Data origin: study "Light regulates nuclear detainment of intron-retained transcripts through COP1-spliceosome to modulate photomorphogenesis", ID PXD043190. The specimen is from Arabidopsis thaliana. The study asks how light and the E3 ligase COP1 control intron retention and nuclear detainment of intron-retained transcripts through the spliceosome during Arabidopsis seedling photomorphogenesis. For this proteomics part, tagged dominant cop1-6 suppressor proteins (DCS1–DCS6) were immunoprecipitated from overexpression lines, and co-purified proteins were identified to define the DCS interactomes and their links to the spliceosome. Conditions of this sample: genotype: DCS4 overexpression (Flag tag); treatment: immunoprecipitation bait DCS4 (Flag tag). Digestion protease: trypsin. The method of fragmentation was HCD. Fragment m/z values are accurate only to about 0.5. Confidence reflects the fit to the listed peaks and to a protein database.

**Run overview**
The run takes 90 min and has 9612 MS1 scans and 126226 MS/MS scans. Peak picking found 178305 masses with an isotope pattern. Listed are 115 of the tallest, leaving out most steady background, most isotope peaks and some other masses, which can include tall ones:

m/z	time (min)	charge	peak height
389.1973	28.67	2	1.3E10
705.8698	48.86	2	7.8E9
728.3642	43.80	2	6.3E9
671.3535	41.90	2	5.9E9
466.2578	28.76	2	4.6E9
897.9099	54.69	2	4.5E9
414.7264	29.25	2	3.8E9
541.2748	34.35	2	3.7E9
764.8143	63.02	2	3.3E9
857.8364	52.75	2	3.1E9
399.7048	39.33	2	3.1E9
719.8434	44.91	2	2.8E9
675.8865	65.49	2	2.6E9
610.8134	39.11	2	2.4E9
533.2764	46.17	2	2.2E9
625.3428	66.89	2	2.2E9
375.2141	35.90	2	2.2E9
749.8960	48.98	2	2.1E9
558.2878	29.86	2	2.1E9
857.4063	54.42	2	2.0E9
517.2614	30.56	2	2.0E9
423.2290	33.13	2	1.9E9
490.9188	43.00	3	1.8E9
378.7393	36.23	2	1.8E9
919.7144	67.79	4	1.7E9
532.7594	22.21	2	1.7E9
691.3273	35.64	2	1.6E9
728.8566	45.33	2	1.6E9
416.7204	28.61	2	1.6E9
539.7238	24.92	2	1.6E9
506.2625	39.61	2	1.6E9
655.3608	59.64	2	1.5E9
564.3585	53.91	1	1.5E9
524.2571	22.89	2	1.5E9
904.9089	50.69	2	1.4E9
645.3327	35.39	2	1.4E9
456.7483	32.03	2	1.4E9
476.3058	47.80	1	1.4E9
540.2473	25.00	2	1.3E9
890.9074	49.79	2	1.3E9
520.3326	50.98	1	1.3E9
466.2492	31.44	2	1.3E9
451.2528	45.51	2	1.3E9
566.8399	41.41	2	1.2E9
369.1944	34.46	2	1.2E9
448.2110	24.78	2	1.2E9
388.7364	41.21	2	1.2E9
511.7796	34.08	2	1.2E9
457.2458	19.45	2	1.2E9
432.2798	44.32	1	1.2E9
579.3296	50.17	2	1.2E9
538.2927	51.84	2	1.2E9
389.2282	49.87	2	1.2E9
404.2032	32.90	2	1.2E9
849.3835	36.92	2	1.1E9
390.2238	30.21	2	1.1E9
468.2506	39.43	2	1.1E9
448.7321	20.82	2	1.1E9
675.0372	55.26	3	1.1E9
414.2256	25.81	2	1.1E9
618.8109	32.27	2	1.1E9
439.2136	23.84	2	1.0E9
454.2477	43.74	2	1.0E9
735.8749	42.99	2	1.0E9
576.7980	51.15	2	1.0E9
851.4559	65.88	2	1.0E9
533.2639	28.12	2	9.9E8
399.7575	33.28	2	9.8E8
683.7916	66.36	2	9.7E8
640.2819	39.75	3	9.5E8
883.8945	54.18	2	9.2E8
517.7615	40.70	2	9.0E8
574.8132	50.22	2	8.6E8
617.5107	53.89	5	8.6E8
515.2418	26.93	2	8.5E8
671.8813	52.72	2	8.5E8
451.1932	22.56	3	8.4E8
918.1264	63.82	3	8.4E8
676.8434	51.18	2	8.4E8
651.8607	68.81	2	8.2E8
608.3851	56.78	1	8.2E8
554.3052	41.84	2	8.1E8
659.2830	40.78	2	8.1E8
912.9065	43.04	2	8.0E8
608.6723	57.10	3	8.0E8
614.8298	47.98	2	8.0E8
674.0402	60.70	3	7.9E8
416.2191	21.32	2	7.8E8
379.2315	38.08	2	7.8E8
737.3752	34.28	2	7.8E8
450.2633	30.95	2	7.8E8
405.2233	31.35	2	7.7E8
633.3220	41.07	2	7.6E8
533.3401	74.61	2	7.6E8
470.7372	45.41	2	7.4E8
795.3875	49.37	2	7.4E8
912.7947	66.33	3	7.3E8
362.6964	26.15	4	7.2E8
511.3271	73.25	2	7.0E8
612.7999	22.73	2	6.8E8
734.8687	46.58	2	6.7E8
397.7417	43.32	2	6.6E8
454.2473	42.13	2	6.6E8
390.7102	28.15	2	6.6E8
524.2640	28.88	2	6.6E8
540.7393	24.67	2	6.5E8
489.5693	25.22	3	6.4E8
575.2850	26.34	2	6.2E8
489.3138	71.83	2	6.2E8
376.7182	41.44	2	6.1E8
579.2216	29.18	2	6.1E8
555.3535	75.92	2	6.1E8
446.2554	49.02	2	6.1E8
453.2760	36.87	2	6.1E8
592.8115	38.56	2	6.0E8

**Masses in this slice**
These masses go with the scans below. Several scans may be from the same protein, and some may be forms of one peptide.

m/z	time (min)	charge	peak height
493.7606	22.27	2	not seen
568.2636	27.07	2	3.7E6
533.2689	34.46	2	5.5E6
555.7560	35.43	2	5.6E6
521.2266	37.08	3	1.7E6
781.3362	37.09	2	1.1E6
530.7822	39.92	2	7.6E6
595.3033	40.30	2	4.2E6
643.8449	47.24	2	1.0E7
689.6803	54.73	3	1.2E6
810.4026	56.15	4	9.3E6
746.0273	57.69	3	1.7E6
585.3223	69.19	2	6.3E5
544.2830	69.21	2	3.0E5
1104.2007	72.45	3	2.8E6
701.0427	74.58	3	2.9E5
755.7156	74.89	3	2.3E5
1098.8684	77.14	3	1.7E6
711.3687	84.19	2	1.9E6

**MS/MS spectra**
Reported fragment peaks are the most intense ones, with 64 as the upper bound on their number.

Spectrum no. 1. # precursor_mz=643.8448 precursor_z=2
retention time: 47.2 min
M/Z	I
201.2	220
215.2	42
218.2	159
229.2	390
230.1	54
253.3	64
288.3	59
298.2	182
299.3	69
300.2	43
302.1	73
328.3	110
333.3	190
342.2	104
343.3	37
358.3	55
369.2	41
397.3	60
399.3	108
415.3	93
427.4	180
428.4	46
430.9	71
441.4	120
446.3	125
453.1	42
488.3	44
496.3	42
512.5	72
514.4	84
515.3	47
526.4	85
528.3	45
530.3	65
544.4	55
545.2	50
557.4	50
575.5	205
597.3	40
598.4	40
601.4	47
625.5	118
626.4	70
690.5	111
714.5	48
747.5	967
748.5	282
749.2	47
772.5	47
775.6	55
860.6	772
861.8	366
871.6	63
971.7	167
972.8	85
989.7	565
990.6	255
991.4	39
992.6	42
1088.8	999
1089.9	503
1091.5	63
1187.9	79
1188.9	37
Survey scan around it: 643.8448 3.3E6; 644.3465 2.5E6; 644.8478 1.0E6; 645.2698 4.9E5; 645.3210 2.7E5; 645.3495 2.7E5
Peak annotations: 1088.8 = y10, 747.5 = y7, 860.6 = y8, 989.7 = y9, 1089.9 = y10 isotope, 861.8 = y8 isotope, 748.5 = y7 isotope, 990.6 = y9 isotope, 201.2 = y2-NH3, 575.5 = y5, 333.3 = y3, 298.2 = b3, 427.4 = b4, 971.7 = y9-H2O, 218.2 = y2, 446.3 = y4, 690.5 = y6, 399.3 = a4, 972.8 = y9-H2O isotope, 1187.9 = y11, 512.5 = a5, 430.9 = y8^2, 557.4 = y5-H2O, 1188.9 = y11 isotope
Sequence: VVVELGDEIDAK, near certain
Source protein: Trigger factor-like protein TIG, Chloroplastic (TIG, Q8S9L5)

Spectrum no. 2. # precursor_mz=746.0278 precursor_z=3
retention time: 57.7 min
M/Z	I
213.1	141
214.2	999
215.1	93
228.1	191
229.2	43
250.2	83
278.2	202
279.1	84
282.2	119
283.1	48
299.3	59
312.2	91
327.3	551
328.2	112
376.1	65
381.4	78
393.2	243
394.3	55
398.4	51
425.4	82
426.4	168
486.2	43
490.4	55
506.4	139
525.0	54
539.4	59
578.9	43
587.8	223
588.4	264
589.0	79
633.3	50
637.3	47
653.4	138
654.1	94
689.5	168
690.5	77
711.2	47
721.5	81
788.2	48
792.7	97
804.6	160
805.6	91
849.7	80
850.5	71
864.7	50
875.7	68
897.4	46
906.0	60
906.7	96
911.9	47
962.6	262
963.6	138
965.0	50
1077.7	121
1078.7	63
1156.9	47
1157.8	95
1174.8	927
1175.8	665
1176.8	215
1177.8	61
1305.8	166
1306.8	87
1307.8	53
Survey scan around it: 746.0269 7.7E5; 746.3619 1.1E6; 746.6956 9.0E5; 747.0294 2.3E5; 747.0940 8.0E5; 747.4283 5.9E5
Peak annotations: 214.2 = b2, 1174.8 = y10, 1175.8 = y10 isotope, 327.3 = b3, 588.4 = y4, 962.6 = y8, 587.8 = y10^2, 689.5 = y5, 426.4 = b4, 1305.8 = y11, 804.6 = y6, 963.6 = y8 isotope, 653.4 = b6 or y11^2, 1077.7 = y9, 792.7 = y13^2, 906.7 = b16^2, 805.6 = y6 isotope, 312.2 = y2, 1306.8 = y11 isotope, 425.4 = y3, 849.7 = y14^2, 690.5 = y5 isotope, 875.7 = y7, 1078.7 = y9 isotope, 906.0 = y15^2, 299.3 = a3, 398.4 = a4, 711.2 = y12^2, 578.9 = y10-H2O^2
Sequence: VNIVINYDMPDSADTYLHR, near certain
Source protein: DEAD-box ATP-dependent RNA helicase 56 (RH56, Q9LFN6) (or a close relative)

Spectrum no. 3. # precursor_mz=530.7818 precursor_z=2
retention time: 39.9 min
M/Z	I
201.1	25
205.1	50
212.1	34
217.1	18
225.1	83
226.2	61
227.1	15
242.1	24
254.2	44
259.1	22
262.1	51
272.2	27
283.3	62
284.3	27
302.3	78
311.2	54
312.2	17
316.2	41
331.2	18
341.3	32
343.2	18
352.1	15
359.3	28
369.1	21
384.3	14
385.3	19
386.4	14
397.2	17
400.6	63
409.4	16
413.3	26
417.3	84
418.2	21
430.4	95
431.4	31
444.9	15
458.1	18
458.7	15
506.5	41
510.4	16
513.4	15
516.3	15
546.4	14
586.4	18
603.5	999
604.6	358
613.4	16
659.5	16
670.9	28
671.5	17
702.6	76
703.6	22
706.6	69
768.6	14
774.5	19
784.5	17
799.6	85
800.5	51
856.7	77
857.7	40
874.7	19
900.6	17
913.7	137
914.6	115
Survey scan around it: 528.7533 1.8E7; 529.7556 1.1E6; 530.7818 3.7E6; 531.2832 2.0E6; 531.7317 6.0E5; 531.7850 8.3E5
Peak annotations: 603.5 = y5, 604.6 = y5 isotope, 913.7 = y9, 430.4 = a5, 799.6 = y7, 302.3 = y5^2, 702.6 = y6, 800.5 = y7 isotope, 506.5 = y4, 341.3 = b4-H2O, 359.3 = b4, 703.6 = y6 isotope
Sequence: FGGPVPYRPA, near certain
Source protein: Beta-galactosidase 1 (BGAL1, Q9SCW1)

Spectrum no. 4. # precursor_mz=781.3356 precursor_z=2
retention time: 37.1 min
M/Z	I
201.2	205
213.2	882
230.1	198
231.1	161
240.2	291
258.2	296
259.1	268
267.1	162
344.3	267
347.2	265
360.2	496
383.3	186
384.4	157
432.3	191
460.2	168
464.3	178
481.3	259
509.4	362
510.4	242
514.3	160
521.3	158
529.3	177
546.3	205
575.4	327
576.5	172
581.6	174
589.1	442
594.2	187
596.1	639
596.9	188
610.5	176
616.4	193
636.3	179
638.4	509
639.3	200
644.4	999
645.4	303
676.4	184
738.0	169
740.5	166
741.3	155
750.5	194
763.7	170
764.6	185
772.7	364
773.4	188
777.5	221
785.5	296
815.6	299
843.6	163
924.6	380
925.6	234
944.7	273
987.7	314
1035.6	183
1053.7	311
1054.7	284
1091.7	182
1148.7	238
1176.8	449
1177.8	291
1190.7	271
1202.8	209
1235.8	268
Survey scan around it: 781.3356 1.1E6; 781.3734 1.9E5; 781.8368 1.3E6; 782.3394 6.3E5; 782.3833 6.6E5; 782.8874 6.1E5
Peak annotations: 213.2 = y2, 596.1 = y10^2, 638.4 = b7, 360.2 = y3, 924.6 = y8, 772.7 = precursor-H2O^2, 509.4 = b6, 575.4 = y5, 987.7 = b10, 1053.7 = y9, 785.5 = b8, 1190.7 = y10, 344.3 = a5, 481.3 = a6, 925.6 = y8 isotope, 777.5 = y7, 1202.8 = b12, 639.3 = b7 isotope, 1035.6 = y9-H2O, 738.0 = y14^2
Sequence: SGGGIHEFSDSQFGH, near certain
Source protein: Acetyl-CoA carboxylase 1 (ACC1, Q38970) (or a close relative)

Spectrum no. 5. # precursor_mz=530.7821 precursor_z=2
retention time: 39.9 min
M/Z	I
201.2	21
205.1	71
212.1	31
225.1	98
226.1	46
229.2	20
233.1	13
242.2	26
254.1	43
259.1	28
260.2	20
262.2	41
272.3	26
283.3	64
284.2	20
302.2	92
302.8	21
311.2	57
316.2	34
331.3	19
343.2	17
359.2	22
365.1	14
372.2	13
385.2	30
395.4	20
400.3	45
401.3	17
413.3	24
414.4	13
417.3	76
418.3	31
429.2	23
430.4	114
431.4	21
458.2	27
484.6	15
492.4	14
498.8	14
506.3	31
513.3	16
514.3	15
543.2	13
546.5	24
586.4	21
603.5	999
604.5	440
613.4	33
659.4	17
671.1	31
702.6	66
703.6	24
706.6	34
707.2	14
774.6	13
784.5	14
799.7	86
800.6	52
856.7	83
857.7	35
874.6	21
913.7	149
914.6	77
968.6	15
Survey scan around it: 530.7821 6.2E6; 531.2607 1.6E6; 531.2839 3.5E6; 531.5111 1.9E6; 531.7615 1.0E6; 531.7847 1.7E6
Same precursor as scan 3 and at about the same time. Recurring here: scan 3's b4, y4, y5, y5^2, y6, y7 and y9.
Peak annotations: 603.5 = y5, 604.5 = y5 isotope, 913.7 = y9, 430.4 = a5, 302.2 = y5^2, 799.7 = y7, 856.7 = y8, 914.6 = y9 isotope, 205.1 = b2, 702.6 = y6, 800.6 = y7 isotope, 262.2 = b3, 857.7 = y8 isotope, 506.3 = y4, 703.6 = y6 isotope, 359.2 = b4, 874.6 = b8, 586.4 = y5-NH3
Sequence: FGGPVPYRPA, near certain
Source protein: Beta-galactosidase 1 (BGAL1, Q9SCW1)

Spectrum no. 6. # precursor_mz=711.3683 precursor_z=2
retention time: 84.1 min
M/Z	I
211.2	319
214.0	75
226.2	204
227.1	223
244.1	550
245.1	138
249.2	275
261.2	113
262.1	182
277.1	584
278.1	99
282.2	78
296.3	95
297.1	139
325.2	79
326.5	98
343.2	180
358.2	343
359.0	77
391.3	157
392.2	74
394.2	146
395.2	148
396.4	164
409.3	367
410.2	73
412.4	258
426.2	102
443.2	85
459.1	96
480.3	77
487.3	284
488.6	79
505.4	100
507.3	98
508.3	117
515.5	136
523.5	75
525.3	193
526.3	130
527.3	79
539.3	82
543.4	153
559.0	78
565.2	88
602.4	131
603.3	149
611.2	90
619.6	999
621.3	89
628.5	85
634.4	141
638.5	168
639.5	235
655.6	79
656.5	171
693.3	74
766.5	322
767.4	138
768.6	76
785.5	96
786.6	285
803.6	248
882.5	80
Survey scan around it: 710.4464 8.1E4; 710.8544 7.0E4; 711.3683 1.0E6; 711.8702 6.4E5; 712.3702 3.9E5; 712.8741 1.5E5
Peak annotations: 619.6 = y5, 244.1 = b2, 409.3 = y3, 766.5 = y6, 412.4 = b4-H2O, 803.6 = b7, 639.5 = b6-NH3, 226.2 = b2-H2O, 525.3 = b5-H2O, 262.1 = y2, 343.2 = b3, 656.5 = b6, 638.5 = b6-H2O, 391.3 = y3-H2O, 543.4 = b5, 767.4 = y6 isotope, 602.4 = y5-NH3, 505.4 = y4-NH3, 785.5 = b7-H2O, 628.5 = a6, 882.5 = b8-H2O, 325.2 = b3-H2O, 410.2 = y3 isotope
Sequence: ENVSLLFPIFEN, near certain
Source protein: Protein ILITYHIA (ILA, F4I893)

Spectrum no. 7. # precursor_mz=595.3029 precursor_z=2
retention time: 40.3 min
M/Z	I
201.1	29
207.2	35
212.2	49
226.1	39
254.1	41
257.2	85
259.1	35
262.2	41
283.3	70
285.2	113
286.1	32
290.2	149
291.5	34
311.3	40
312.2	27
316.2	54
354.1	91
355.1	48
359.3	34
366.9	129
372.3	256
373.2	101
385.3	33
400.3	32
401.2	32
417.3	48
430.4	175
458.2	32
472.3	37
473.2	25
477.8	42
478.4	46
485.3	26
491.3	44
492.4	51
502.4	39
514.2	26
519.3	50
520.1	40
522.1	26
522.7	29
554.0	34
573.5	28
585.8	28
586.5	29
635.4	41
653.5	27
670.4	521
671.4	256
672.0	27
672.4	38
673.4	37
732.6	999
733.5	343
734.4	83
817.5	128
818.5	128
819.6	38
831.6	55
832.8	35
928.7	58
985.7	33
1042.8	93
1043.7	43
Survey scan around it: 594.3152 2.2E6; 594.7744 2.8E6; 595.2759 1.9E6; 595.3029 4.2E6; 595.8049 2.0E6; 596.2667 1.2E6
Relative to scan 5, this peptide measures about 129.04 Da heavier. The peaks in common include that scan's b4. Moved by the same mass, divided by the ion's charge: scan 5's y4 to 635.4 (y5 here), y5 to 732.6 (y6 here), y5^2 to 366.9 (y6^2 here), y6 to 831.6 (y7 here), y7 to 928.7 (y8 here).
Peak annotations: 732.6 = y6, 733.5 = y6 isotope, 430.4 = a5, 366.9 = y6^2, 1042.8 = y10 or b10, 928.7 = y8, 831.6 = y7, 316.2 = y3, 635.4 = y5, 472.3 = y4, 832.8 = y7 isotope, 359.3 = b4, 985.7 = y9
Sequence: FGGPVPYRPAE, near certain
Source protein: Beta-galactosidase 1 (BGAL1, Q9SCW1)

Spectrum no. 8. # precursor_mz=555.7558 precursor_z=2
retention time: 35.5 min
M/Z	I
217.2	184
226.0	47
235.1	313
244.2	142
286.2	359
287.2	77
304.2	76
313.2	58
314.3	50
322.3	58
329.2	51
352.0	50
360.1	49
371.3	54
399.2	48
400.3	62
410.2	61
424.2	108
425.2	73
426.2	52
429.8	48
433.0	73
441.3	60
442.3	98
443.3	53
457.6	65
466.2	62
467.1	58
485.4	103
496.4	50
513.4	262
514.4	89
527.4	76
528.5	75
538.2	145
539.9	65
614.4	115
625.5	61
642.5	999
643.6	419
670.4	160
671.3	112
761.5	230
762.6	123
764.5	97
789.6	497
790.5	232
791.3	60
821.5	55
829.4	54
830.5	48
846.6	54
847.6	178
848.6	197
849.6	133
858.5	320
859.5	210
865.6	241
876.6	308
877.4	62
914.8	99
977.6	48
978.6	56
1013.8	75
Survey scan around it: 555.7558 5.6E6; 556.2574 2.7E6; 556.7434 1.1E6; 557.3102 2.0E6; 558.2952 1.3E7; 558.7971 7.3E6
Peak annotations: 642.5 = b5, 789.6 = b6, 643.6 = b5 isotope, 286.2 = b2, 858.5 = b7-H2O, 235.1 = y2, 876.6 = b7, 513.4 = b4, 790.5 = b6 isotope, 761.5 = a6, 848.6 = a7, 217.2 = y2-H2O, 614.4 = a5, 485.4 = a4, 514.4 = b4 isotope, 304.2 = y3-H2O, 400.3 = b3, 625.5 = b5-NH3, 322.3 = y3, 496.4 = b4-NH3, 977.6 = b8
Sequence: RENLEFSTD, near certain
Source protein: Trigger factor-like protein TIG, Chloroplastic (TIG, Q8S9L5)

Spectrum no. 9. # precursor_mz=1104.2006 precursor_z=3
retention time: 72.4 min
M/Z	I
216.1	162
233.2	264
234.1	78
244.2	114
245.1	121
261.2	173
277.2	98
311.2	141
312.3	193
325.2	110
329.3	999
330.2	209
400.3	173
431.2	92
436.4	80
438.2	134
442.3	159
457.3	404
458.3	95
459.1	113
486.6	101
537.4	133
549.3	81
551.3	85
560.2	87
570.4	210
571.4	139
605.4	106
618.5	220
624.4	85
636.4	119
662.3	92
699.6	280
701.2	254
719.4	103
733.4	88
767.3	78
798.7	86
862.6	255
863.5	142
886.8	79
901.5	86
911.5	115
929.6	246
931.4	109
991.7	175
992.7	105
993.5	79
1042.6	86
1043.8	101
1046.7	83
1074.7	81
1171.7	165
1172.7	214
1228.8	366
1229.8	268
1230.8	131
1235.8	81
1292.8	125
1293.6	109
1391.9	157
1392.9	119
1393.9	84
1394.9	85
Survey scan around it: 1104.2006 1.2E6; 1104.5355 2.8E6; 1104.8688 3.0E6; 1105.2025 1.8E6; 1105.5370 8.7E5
Peak annotations: 329.3 = y3, 457.3 = y5, 699.6 = y7, 233.2 = a2, 862.6 = y8, 929.6 = b9, 618.5 = y11^2, 570.4 = y6, 312.3 = y3-NH3, 991.7 = y9, 261.2 = b2, 400.3 = y4, 863.5 = y8 isotope, 1292.8 = y12, 911.5 = b9-H2O, 1293.6 = y12 isotope, 605.4 = b5, 992.7 = y9 isotope, 719.4 = b7, 458.3 = y5 isotope, 662.3 = b6, 1042.6 = b10, 1235.8 = y11
Sequence: LFESQGGPIILSQIENEYGPM[+15.9949]EYELGAPGR, near certain
Source protein: Beta-galactosidase 1 (BGAL1, Q9SCW1)

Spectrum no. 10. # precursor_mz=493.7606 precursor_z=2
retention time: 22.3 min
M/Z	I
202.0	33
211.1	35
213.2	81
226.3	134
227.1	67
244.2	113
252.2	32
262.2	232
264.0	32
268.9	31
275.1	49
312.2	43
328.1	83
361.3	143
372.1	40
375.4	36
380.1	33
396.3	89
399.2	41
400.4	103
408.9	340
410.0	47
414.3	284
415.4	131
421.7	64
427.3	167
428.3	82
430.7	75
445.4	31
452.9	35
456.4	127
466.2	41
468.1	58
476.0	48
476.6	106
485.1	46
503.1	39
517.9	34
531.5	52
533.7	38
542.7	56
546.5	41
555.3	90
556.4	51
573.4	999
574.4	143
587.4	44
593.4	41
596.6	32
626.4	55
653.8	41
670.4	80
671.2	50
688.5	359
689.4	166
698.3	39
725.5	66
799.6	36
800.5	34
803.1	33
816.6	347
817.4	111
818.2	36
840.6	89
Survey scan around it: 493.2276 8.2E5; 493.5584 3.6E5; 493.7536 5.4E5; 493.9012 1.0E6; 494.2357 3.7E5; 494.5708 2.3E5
Peak annotations: 573.4 = y5, 688.5 = y6, 816.6 = y7, 408.9 = y7^2, 414.3 = b4, 262.2 = y2, 689.4 = y6 isotope, 361.3 = y3, 574.4 = y5 isotope, 244.2 = y2-H2O, 817.4 = y7 isotope, 840.6 = b8, 396.3 = b4-H2O, 670.4 = y6-H2O, 725.5 = b7, 626.4 = b6
Sequence: GLKDPDVDK, near certain
Source protein: Protein ILITYHIA (ILA, F4I893)

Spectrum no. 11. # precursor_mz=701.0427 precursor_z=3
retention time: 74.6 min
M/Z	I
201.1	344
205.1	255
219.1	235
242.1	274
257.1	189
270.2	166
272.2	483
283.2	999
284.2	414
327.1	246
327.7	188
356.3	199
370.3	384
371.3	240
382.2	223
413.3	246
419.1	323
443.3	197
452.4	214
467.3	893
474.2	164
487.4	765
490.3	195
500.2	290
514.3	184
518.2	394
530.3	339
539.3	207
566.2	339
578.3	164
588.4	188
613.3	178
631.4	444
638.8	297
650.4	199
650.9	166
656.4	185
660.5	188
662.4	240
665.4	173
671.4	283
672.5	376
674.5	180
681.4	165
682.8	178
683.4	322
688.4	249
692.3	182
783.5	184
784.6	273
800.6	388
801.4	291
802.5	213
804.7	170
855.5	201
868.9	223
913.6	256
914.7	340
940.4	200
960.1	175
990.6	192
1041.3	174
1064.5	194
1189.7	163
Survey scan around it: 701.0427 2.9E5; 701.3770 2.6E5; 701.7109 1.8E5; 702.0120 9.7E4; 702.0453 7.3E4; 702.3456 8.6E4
Peak annotations: 487.4 = y5, 272.2 = b3, 631.4 = b6, 518.2 = b5, 800.6 = y8, 914.7 = b9-H2O, 419.1 = b4, 671.4 = y7, 913.6 = y9, 205.1 = y2, 783.5 = y8-NH3 or y15-H2O^2
Sequence: TAVFVLSTLQQIEPSPGQVS, near certain
Source protein: DEAD-box ATP-dependent RNA helicase 56 (RH56, Q9LFN6)

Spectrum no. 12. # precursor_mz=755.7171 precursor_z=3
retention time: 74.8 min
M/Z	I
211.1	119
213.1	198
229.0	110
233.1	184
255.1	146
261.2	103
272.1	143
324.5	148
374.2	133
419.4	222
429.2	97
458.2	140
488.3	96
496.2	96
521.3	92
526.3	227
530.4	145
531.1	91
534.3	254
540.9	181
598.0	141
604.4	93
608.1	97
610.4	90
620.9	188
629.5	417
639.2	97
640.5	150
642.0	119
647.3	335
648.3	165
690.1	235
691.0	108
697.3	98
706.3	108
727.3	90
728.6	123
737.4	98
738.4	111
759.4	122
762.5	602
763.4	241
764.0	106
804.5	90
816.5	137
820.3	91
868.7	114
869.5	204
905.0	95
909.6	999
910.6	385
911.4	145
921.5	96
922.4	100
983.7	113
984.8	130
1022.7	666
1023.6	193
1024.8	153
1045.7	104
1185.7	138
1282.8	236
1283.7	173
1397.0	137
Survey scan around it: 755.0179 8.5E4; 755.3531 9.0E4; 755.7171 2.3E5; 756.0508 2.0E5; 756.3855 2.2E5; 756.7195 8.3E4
Peak annotations: 909.6 = y7, 1022.7 = y8, 762.5 = y6, 629.5 = y5-H2O, 910.6 = y7 isotope, 647.3 = y5, 534.3 = y4, 763.4 = y6 isotope, 1282.8 = y10, 419.4 = y3, 869.5 = b9, 1023.6 = y8 isotope, 540.9 = b11^2, 1283.7 = y10 isotope, 648.3 = y5 isotope, 324.5 = y5^2, 1185.7 = y9, 642.0 = y10^2, 983.7 = b10
Sequence: LVMNPGSVANPYLFDIDFPR, near certain
Source protein: MtN19-like protein (Q9FLS7)

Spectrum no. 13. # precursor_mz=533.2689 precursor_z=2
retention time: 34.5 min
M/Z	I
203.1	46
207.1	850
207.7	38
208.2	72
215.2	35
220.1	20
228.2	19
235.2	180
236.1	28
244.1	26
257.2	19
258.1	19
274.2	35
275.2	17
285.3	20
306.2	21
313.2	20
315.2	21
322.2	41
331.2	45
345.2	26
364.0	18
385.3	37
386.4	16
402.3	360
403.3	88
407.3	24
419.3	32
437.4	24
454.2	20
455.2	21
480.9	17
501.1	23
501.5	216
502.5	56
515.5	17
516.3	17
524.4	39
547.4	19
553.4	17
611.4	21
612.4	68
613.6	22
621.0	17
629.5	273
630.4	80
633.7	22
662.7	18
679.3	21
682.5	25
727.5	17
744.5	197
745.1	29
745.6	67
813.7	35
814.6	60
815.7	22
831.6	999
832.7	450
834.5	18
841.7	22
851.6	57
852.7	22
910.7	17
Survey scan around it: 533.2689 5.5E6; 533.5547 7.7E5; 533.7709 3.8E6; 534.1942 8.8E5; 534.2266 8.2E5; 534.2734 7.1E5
Peak annotations: 831.6 = y8, 207.1 = a2, 832.7 = y8 isotope, 402.3 = y4, 629.5 = y6, 501.5 = y5, 744.5 = y7, 235.2 = b2, 403.3 = y4 isotope, 630.4 = y6 isotope, 612.4 = y6-NH3, 502.5 = y5 isotope, 322.2 = b3, 385.3 = y4-NH3, 813.7 = y8-H2O, 274.2 = y2, 419.3 = b4-H2O, 345.2 = y3, 437.4 = b4
Sequence: SFSDQVGAVR, near certain
Source protein: Protein ILITYHIA (ILA, F4I893)

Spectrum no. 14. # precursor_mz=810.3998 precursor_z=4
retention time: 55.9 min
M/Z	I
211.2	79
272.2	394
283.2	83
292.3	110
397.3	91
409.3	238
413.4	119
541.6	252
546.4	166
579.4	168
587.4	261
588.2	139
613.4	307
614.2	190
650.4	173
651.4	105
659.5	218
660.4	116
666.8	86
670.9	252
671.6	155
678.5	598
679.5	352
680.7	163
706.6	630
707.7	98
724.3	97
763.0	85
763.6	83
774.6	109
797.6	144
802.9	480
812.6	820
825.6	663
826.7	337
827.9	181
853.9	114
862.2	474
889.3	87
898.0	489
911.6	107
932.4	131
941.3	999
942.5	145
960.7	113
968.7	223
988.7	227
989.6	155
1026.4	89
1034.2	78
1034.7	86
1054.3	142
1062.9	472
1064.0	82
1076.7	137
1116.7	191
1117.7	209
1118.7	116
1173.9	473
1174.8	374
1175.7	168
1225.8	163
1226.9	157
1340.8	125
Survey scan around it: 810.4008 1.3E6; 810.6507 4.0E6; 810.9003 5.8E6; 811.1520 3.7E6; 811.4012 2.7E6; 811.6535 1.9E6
Peak annotations: no ion series assigned
Sequence: unidentified

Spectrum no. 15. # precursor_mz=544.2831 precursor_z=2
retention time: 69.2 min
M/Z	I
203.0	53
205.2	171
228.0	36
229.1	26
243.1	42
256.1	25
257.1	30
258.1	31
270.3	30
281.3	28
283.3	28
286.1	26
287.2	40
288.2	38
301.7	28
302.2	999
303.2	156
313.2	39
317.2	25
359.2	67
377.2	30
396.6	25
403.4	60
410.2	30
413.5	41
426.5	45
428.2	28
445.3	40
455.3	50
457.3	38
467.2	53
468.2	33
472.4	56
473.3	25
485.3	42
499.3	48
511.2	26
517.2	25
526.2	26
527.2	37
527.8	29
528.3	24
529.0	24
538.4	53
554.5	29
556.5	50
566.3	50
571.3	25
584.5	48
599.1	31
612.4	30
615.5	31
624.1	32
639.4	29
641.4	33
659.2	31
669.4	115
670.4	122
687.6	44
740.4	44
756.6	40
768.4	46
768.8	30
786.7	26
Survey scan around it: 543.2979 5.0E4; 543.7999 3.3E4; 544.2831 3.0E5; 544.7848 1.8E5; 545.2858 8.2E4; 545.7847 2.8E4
Peak annotations: 302.2 = y2 or b3, 205.2 = y1, 670.4 = b8-NH3, 669.4 = b8-H2O, 359.2 = b4, 472.4 = b5, 612.4 = b7-H2O
Sequence: MAVGLGTGVPW, near certain
Source protein: Beta-galactosidase 1 (BGAL1, Q9SCW1)

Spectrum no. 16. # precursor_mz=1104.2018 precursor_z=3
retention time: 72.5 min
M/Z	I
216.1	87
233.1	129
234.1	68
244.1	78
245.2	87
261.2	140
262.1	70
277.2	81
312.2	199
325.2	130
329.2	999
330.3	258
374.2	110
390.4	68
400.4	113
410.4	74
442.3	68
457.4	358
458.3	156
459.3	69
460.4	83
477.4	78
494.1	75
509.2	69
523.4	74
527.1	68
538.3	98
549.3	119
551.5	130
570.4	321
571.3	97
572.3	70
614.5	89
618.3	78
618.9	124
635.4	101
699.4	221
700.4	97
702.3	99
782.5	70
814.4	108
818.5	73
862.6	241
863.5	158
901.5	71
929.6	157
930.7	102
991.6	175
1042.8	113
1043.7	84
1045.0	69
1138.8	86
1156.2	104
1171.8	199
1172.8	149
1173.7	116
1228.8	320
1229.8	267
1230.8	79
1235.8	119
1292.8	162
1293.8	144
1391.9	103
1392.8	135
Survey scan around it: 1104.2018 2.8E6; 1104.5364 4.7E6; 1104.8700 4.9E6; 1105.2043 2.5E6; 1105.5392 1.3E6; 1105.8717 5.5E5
Same precursor as scan 9 and at about the same time. Shared peaks include scan 9's y5, y6, y7, y8, y9, y11, y11^2 and y12.
Peak annotations: 329.2 = y3, 457.4 = y5, 570.4 = y6, 862.6 = y8, 699.4 = y7, 312.2 = y3-NH3, 991.6 = y9, 1292.8 = y12, 863.5 = y8 isotope, 929.6 = b9, 1293.8 = y12 isotope, 261.2 = b2, 1235.8 = y11, 400.4 = y4, 1042.8 = b10, 930.7 = b9 isotope, 702.3 = b7-NH3, 700.4 = y7 isotope, 571.3 = y6 isotope, 1138.8 = y10 or b11-NH3, 1043.7 = b10 isotope, 618.3 = y11^2, 477.4 = b4, 901.5 = a9, 390.4 = b3
Sequence: LFESQGGPIILSQIENEYGPM[+15.9949]EYELGAPGR, near certain
Source protein: Beta-galactosidase 1 (BGAL1, Q9SCW1)

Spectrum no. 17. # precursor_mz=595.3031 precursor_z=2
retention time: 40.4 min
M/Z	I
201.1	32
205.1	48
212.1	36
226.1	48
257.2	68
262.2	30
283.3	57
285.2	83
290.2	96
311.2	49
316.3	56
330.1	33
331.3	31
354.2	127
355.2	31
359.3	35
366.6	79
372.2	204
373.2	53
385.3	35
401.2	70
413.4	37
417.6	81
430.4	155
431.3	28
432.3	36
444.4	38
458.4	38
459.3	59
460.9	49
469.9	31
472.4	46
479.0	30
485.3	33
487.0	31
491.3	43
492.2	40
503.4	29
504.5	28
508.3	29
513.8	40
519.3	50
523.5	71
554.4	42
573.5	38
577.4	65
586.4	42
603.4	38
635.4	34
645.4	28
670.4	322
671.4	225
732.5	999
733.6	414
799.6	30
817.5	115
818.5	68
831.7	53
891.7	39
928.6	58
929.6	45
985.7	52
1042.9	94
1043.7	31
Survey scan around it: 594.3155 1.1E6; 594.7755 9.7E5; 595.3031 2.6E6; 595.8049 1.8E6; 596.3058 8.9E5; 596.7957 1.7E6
Same precursor as scan 7 and at about the same time. Recurring here: scan 7's b4, y3, y4, y5, y6, y7, y8 and y9.
Peak annotations: 732.5 = y6, 733.6 = y6 isotope, 430.4 = a5, 1042.9 = b10 or y10, 928.6 = y8, 316.3 = y3, 831.7 = y7, 985.7 = y9, 472.4 = y4, 458.4 = b5, 359.3 = b4, 635.4 = y5, 262.2 = b3
Sequence: FGGPVPYRPAE, near certain
Source protein: Beta-galactosidase 1 (BGAL1, Q9SCW1)

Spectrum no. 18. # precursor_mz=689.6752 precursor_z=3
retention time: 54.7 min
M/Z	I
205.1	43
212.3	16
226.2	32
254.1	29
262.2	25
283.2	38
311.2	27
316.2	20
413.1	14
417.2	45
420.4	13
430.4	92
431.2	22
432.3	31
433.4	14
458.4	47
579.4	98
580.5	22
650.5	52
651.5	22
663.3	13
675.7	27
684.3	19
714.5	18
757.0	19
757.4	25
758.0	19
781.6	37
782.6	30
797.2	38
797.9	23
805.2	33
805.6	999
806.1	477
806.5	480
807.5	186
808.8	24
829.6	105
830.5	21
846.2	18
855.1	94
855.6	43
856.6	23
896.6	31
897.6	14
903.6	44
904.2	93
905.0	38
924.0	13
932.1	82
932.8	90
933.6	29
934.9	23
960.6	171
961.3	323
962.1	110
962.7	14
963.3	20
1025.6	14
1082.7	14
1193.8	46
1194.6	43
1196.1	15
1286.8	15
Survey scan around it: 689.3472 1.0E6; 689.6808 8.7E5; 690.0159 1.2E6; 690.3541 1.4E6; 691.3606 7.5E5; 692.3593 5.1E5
Compared with scan 17, this peptide measures about 877.41 Da heavier. Shared peaks include scan 17's b3 and b5. Shifted by that mass: that scan's y3 to 1193.8 (y11 here).
Peak annotations: 805.6 = y14^2, 960.6 = y18^2, 579.4 = y5, 855.1 = y15^2, 430.4 = a5, 932.1 = y17^2, 650.5 = y6, 458.4 = b5, 1193.8 = y11, 903.6 = y16^2, 1194.6 = y11 isotope, 205.1 = b2, 781.6 = y7, 896.6 = y8, 432.3 = y4, 675.7 = y12^2, 262.2 = b3, 580.5 = y5 isotope, 651.5 = y6 isotope, 897.6 = y8 isotope
Sequence: FGGPVPYRPAEDMAFSVAR, near certain
Source protein: Beta-galactosidase 1 (BGAL1, Q9SCW1)

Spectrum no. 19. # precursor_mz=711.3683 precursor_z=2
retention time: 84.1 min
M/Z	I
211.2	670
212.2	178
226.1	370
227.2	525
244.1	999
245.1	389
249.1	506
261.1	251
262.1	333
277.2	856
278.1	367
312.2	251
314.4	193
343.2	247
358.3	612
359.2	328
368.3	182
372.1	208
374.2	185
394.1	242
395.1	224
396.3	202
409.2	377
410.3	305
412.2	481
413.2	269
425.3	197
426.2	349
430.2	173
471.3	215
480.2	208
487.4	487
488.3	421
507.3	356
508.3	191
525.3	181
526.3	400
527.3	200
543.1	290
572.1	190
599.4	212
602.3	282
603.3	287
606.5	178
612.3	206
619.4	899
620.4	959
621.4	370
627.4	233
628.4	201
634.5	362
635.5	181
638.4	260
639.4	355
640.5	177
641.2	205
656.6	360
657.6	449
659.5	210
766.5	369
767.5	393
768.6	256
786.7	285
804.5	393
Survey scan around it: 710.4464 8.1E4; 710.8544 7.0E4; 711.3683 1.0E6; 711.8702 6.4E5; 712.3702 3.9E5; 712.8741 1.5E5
Same precursor as scan 6 and at about the same time. The peaks in common include scan 6's b2, b3, y2, y3, y5 and y6.
Peak annotations: 244.1 = b2, 619.4 = y5, 227.2 = b2-NH3, 526.3 = b5-NH3, 409.2 = y3, 766.5 = y6, 262.1 = y2, 602.3 = y5-NH3, 638.4 = b6-H2O, 343.2 = b3, 525.3 = b5-H2O, 430.2 = b4
Sequence: ENVSLLFPIFEN, near certain
Source protein: Protein ILITYHIA (ILA, F4I893)

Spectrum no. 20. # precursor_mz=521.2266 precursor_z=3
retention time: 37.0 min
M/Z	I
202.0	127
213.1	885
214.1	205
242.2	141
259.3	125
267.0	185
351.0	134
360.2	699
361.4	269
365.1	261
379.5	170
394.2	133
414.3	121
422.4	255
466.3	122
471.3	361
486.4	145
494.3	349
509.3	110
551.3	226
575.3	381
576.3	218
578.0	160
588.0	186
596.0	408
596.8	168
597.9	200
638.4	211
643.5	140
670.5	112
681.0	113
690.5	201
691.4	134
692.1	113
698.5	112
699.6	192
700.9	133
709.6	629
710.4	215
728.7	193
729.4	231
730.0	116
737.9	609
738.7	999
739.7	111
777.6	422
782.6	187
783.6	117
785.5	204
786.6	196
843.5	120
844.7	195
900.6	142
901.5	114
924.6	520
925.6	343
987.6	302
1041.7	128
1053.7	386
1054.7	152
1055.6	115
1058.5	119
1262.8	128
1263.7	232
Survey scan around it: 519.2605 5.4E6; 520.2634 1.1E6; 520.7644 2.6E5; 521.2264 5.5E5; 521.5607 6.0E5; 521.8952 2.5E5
The same neutral mass as scan 4, at another charge and at about the same time. The peaks in common include that scan's y2, y3, y5, y7, y8, y9, y10^2 and y14^2.
Peak annotations: 213.1 = y2, 360.2 = y3, 709.6 = y13^2, 737.9 = y14^2, 924.6 = y8, 777.6 = y7, 596.0 = y10^2, 1053.7 = y9, 575.3 = y5, 471.3 = y4-NH3, 494.3 = b10^2, 925.6 = y8 isotope, 987.6 = b10, 638.4 = b7, 785.5 = b8, 690.5 = y6, 1054.7 = y9 isotope, 202.0 = b3, 259.3 = b4, 681.0 = y12^2, 509.3 = b6
Sequence: SGGGIHEFSDSQFGH, near certain
Source protein: Acetyl-CoA carboxylase 1 (ACC1, Q38970) (or a close relative)

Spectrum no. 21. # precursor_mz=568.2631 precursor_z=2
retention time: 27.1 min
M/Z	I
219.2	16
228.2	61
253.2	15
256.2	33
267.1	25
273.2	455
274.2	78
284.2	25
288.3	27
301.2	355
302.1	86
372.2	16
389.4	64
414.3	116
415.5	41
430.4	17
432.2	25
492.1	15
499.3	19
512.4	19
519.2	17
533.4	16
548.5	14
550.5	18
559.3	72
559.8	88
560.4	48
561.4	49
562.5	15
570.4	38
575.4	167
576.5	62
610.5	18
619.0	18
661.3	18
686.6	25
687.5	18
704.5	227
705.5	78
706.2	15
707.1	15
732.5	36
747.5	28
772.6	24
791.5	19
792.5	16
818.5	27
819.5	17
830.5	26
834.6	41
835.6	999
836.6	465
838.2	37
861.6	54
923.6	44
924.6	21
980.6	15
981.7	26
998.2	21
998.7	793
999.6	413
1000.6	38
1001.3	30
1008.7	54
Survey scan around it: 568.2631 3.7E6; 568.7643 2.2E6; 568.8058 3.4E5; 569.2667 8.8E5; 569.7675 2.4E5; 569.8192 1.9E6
Peak annotations: 835.6 = y7, 998.7 = y8, 836.6 = y7 isotope, 273.2 = a2, 999.6 = y8 isotope, 301.2 = b2, 704.5 = y6, 575.4 = y5, 414.3 = b3-H2O, 705.5 = y6 isotope, 389.4 = y3, 576.5 = y5 isotope, 561.4 = b4, 415.5 = b3-H2O isotope, 747.5 = b6, 818.5 = y7-NH3, 830.5 = b7-H2O, 686.6 = y6-H2O, 432.2 = b3, 819.5 = y7-NH3 isotope, 562.5 = b4 isotope
Sequence: HYMEGETLR, near certain
Source protein: Fe(3+)-Zn(2+) purple acid phosphatase 12 (PAP12, Q38924)

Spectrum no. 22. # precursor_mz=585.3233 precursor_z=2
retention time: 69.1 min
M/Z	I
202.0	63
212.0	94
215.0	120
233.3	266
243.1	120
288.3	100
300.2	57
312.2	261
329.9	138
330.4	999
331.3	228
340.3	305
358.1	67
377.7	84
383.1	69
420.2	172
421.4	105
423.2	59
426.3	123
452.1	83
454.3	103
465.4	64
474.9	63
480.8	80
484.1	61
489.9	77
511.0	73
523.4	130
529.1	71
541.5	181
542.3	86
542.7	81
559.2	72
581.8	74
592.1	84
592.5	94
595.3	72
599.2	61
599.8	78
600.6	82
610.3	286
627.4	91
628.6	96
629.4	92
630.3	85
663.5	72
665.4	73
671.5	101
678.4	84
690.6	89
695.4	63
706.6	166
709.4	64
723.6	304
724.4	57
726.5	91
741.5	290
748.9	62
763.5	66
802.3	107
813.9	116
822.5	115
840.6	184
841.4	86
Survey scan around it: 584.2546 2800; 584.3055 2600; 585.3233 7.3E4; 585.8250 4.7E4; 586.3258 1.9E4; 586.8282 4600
Peak annotations: 330.4 = y3, 723.6 = b7-H2O, 741.5 = b7, 233.3 = y2, 840.6 = b8, 541.5 = b5, 523.4 = b5-H2O, 454.3 = b4, 628.6 = b6, 841.4 = b8 isotope
Sequence: NPEISSLVPTL, near certain
Source protein: Protein ILITYHIA (ILA, F4I893)

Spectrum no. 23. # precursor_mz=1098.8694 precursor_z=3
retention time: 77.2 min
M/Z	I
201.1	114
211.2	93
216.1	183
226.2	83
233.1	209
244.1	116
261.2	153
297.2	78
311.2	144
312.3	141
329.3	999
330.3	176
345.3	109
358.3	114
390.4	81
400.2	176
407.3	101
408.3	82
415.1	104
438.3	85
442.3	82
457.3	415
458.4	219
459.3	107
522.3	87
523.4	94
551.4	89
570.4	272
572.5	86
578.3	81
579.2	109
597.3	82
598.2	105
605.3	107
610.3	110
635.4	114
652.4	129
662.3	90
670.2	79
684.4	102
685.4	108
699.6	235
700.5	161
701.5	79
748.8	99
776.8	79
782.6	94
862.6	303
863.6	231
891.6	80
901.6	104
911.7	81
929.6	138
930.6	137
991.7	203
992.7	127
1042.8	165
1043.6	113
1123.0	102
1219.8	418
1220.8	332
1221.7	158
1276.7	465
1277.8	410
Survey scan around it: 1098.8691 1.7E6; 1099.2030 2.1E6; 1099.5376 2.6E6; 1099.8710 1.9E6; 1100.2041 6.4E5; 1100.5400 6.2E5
Against scan 9, the neutral mass is about 15.99 Da lighter. Shared peaks include that scan's b10, y3, y4, y5, y6, y7, y8 and y9. Shifted by that mass: that scan's y11 to 1219.8, y12 to 1276.7.
Peak annotations: 329.3 = y3, 1276.7 = y12, 1219.8 = y11, 457.3 = y5, 1277.8 = y12 isotope, 1220.8 = y11 isotope, 862.6 = y8, 570.4 = y6, 699.6 = y7, 991.7 = y9, 400.2 = y4, 1042.8 = b10, 261.2 = b2, 929.6 = b9, 992.7 = y9 isotope, 1043.6 = b10 isotope, 605.3 = b5, 901.6 = a9, 662.3 = b6, 390.4 = b3
Sequence: LFESQGGPIILSQIENEYGPMEYELGAPGR, near certain
Source protein: Beta-galactosidase 1 (BGAL1, Q9SCW1)

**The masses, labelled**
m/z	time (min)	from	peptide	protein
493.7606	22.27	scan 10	GLKDPDVDK	ILA
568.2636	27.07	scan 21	HYMEGETLR	PAP12
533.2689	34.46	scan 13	SFSDQVGAVR	ILA
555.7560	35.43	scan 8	RENLEFSTD	TIG
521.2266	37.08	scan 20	SGGGIHEFSDSQFGH	ACC1 (or a close relative)
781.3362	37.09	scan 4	SGGGIHEFSDSQFGH	ACC1 (or a close relative)
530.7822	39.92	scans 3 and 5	FGGPVPYRPA	BGAL1
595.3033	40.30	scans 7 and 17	FGGPVPYRPAE	BGAL1
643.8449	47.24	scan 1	VVVELGDEIDAK	TIG
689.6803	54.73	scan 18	FGGPVPYRPAEDMAFSVAR	BGAL1
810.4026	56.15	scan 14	no label	-
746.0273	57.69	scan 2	VNIVINYDMPDSADTYLHR	RH56 (or a close relative)
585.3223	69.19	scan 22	NPEISSLVPTL	ILA
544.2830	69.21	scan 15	MAVGLGTGVPW	BGAL1
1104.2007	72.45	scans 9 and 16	LFESQGGPIILSQIENEYGPM[+15.9949]EYELGAPGR	BGAL1
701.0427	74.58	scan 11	TAVFVLSTLQQIEPSPGQVS	RH56
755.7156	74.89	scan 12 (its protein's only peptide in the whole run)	LVMNPGSVANPYLFDIDFPR	MtN19-like protein (Q9FLS7) (rests on one peptide)
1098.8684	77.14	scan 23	LFESQGGPIILSQIENEYGPMEYELGAPGR	BGAL1
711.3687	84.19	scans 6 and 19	ENVSLLFPIFEN	ILA

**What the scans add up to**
- Scans 1 and 8: 2 peptides of Trigger factor-like protein TIG, Chloroplastic (TIG, Q8S9L5). These scans cover residues 232-243 and 486-494 of its 547 residues.
- Scans 2 and 11: 2 peptides of DEAD-box ATP-dependent RNA helicase 56 (RH56, Q9LFN6). These scans cover residues 97-116 and 357-375 of its 427 residues. 1 of the peptides could also come from a close relative.
- Scans 3, 5, 7, 9, 15, 16, 17, 18 and 23: 5 peptides of Beta-galactosidase 1 (BGAL1, Q9SCW1). These scans cover residues 174-203, 212-222 and 268-286 of its 847 residues.
- Scans 6, 10, 13, 19 and 22: 4 peptides of Protein ILITYHIA (ILA, F4I893). These scans cover residues 1312-1323, 1490-1499, 1600-1610 and 1999-2007 of its 2696 residues.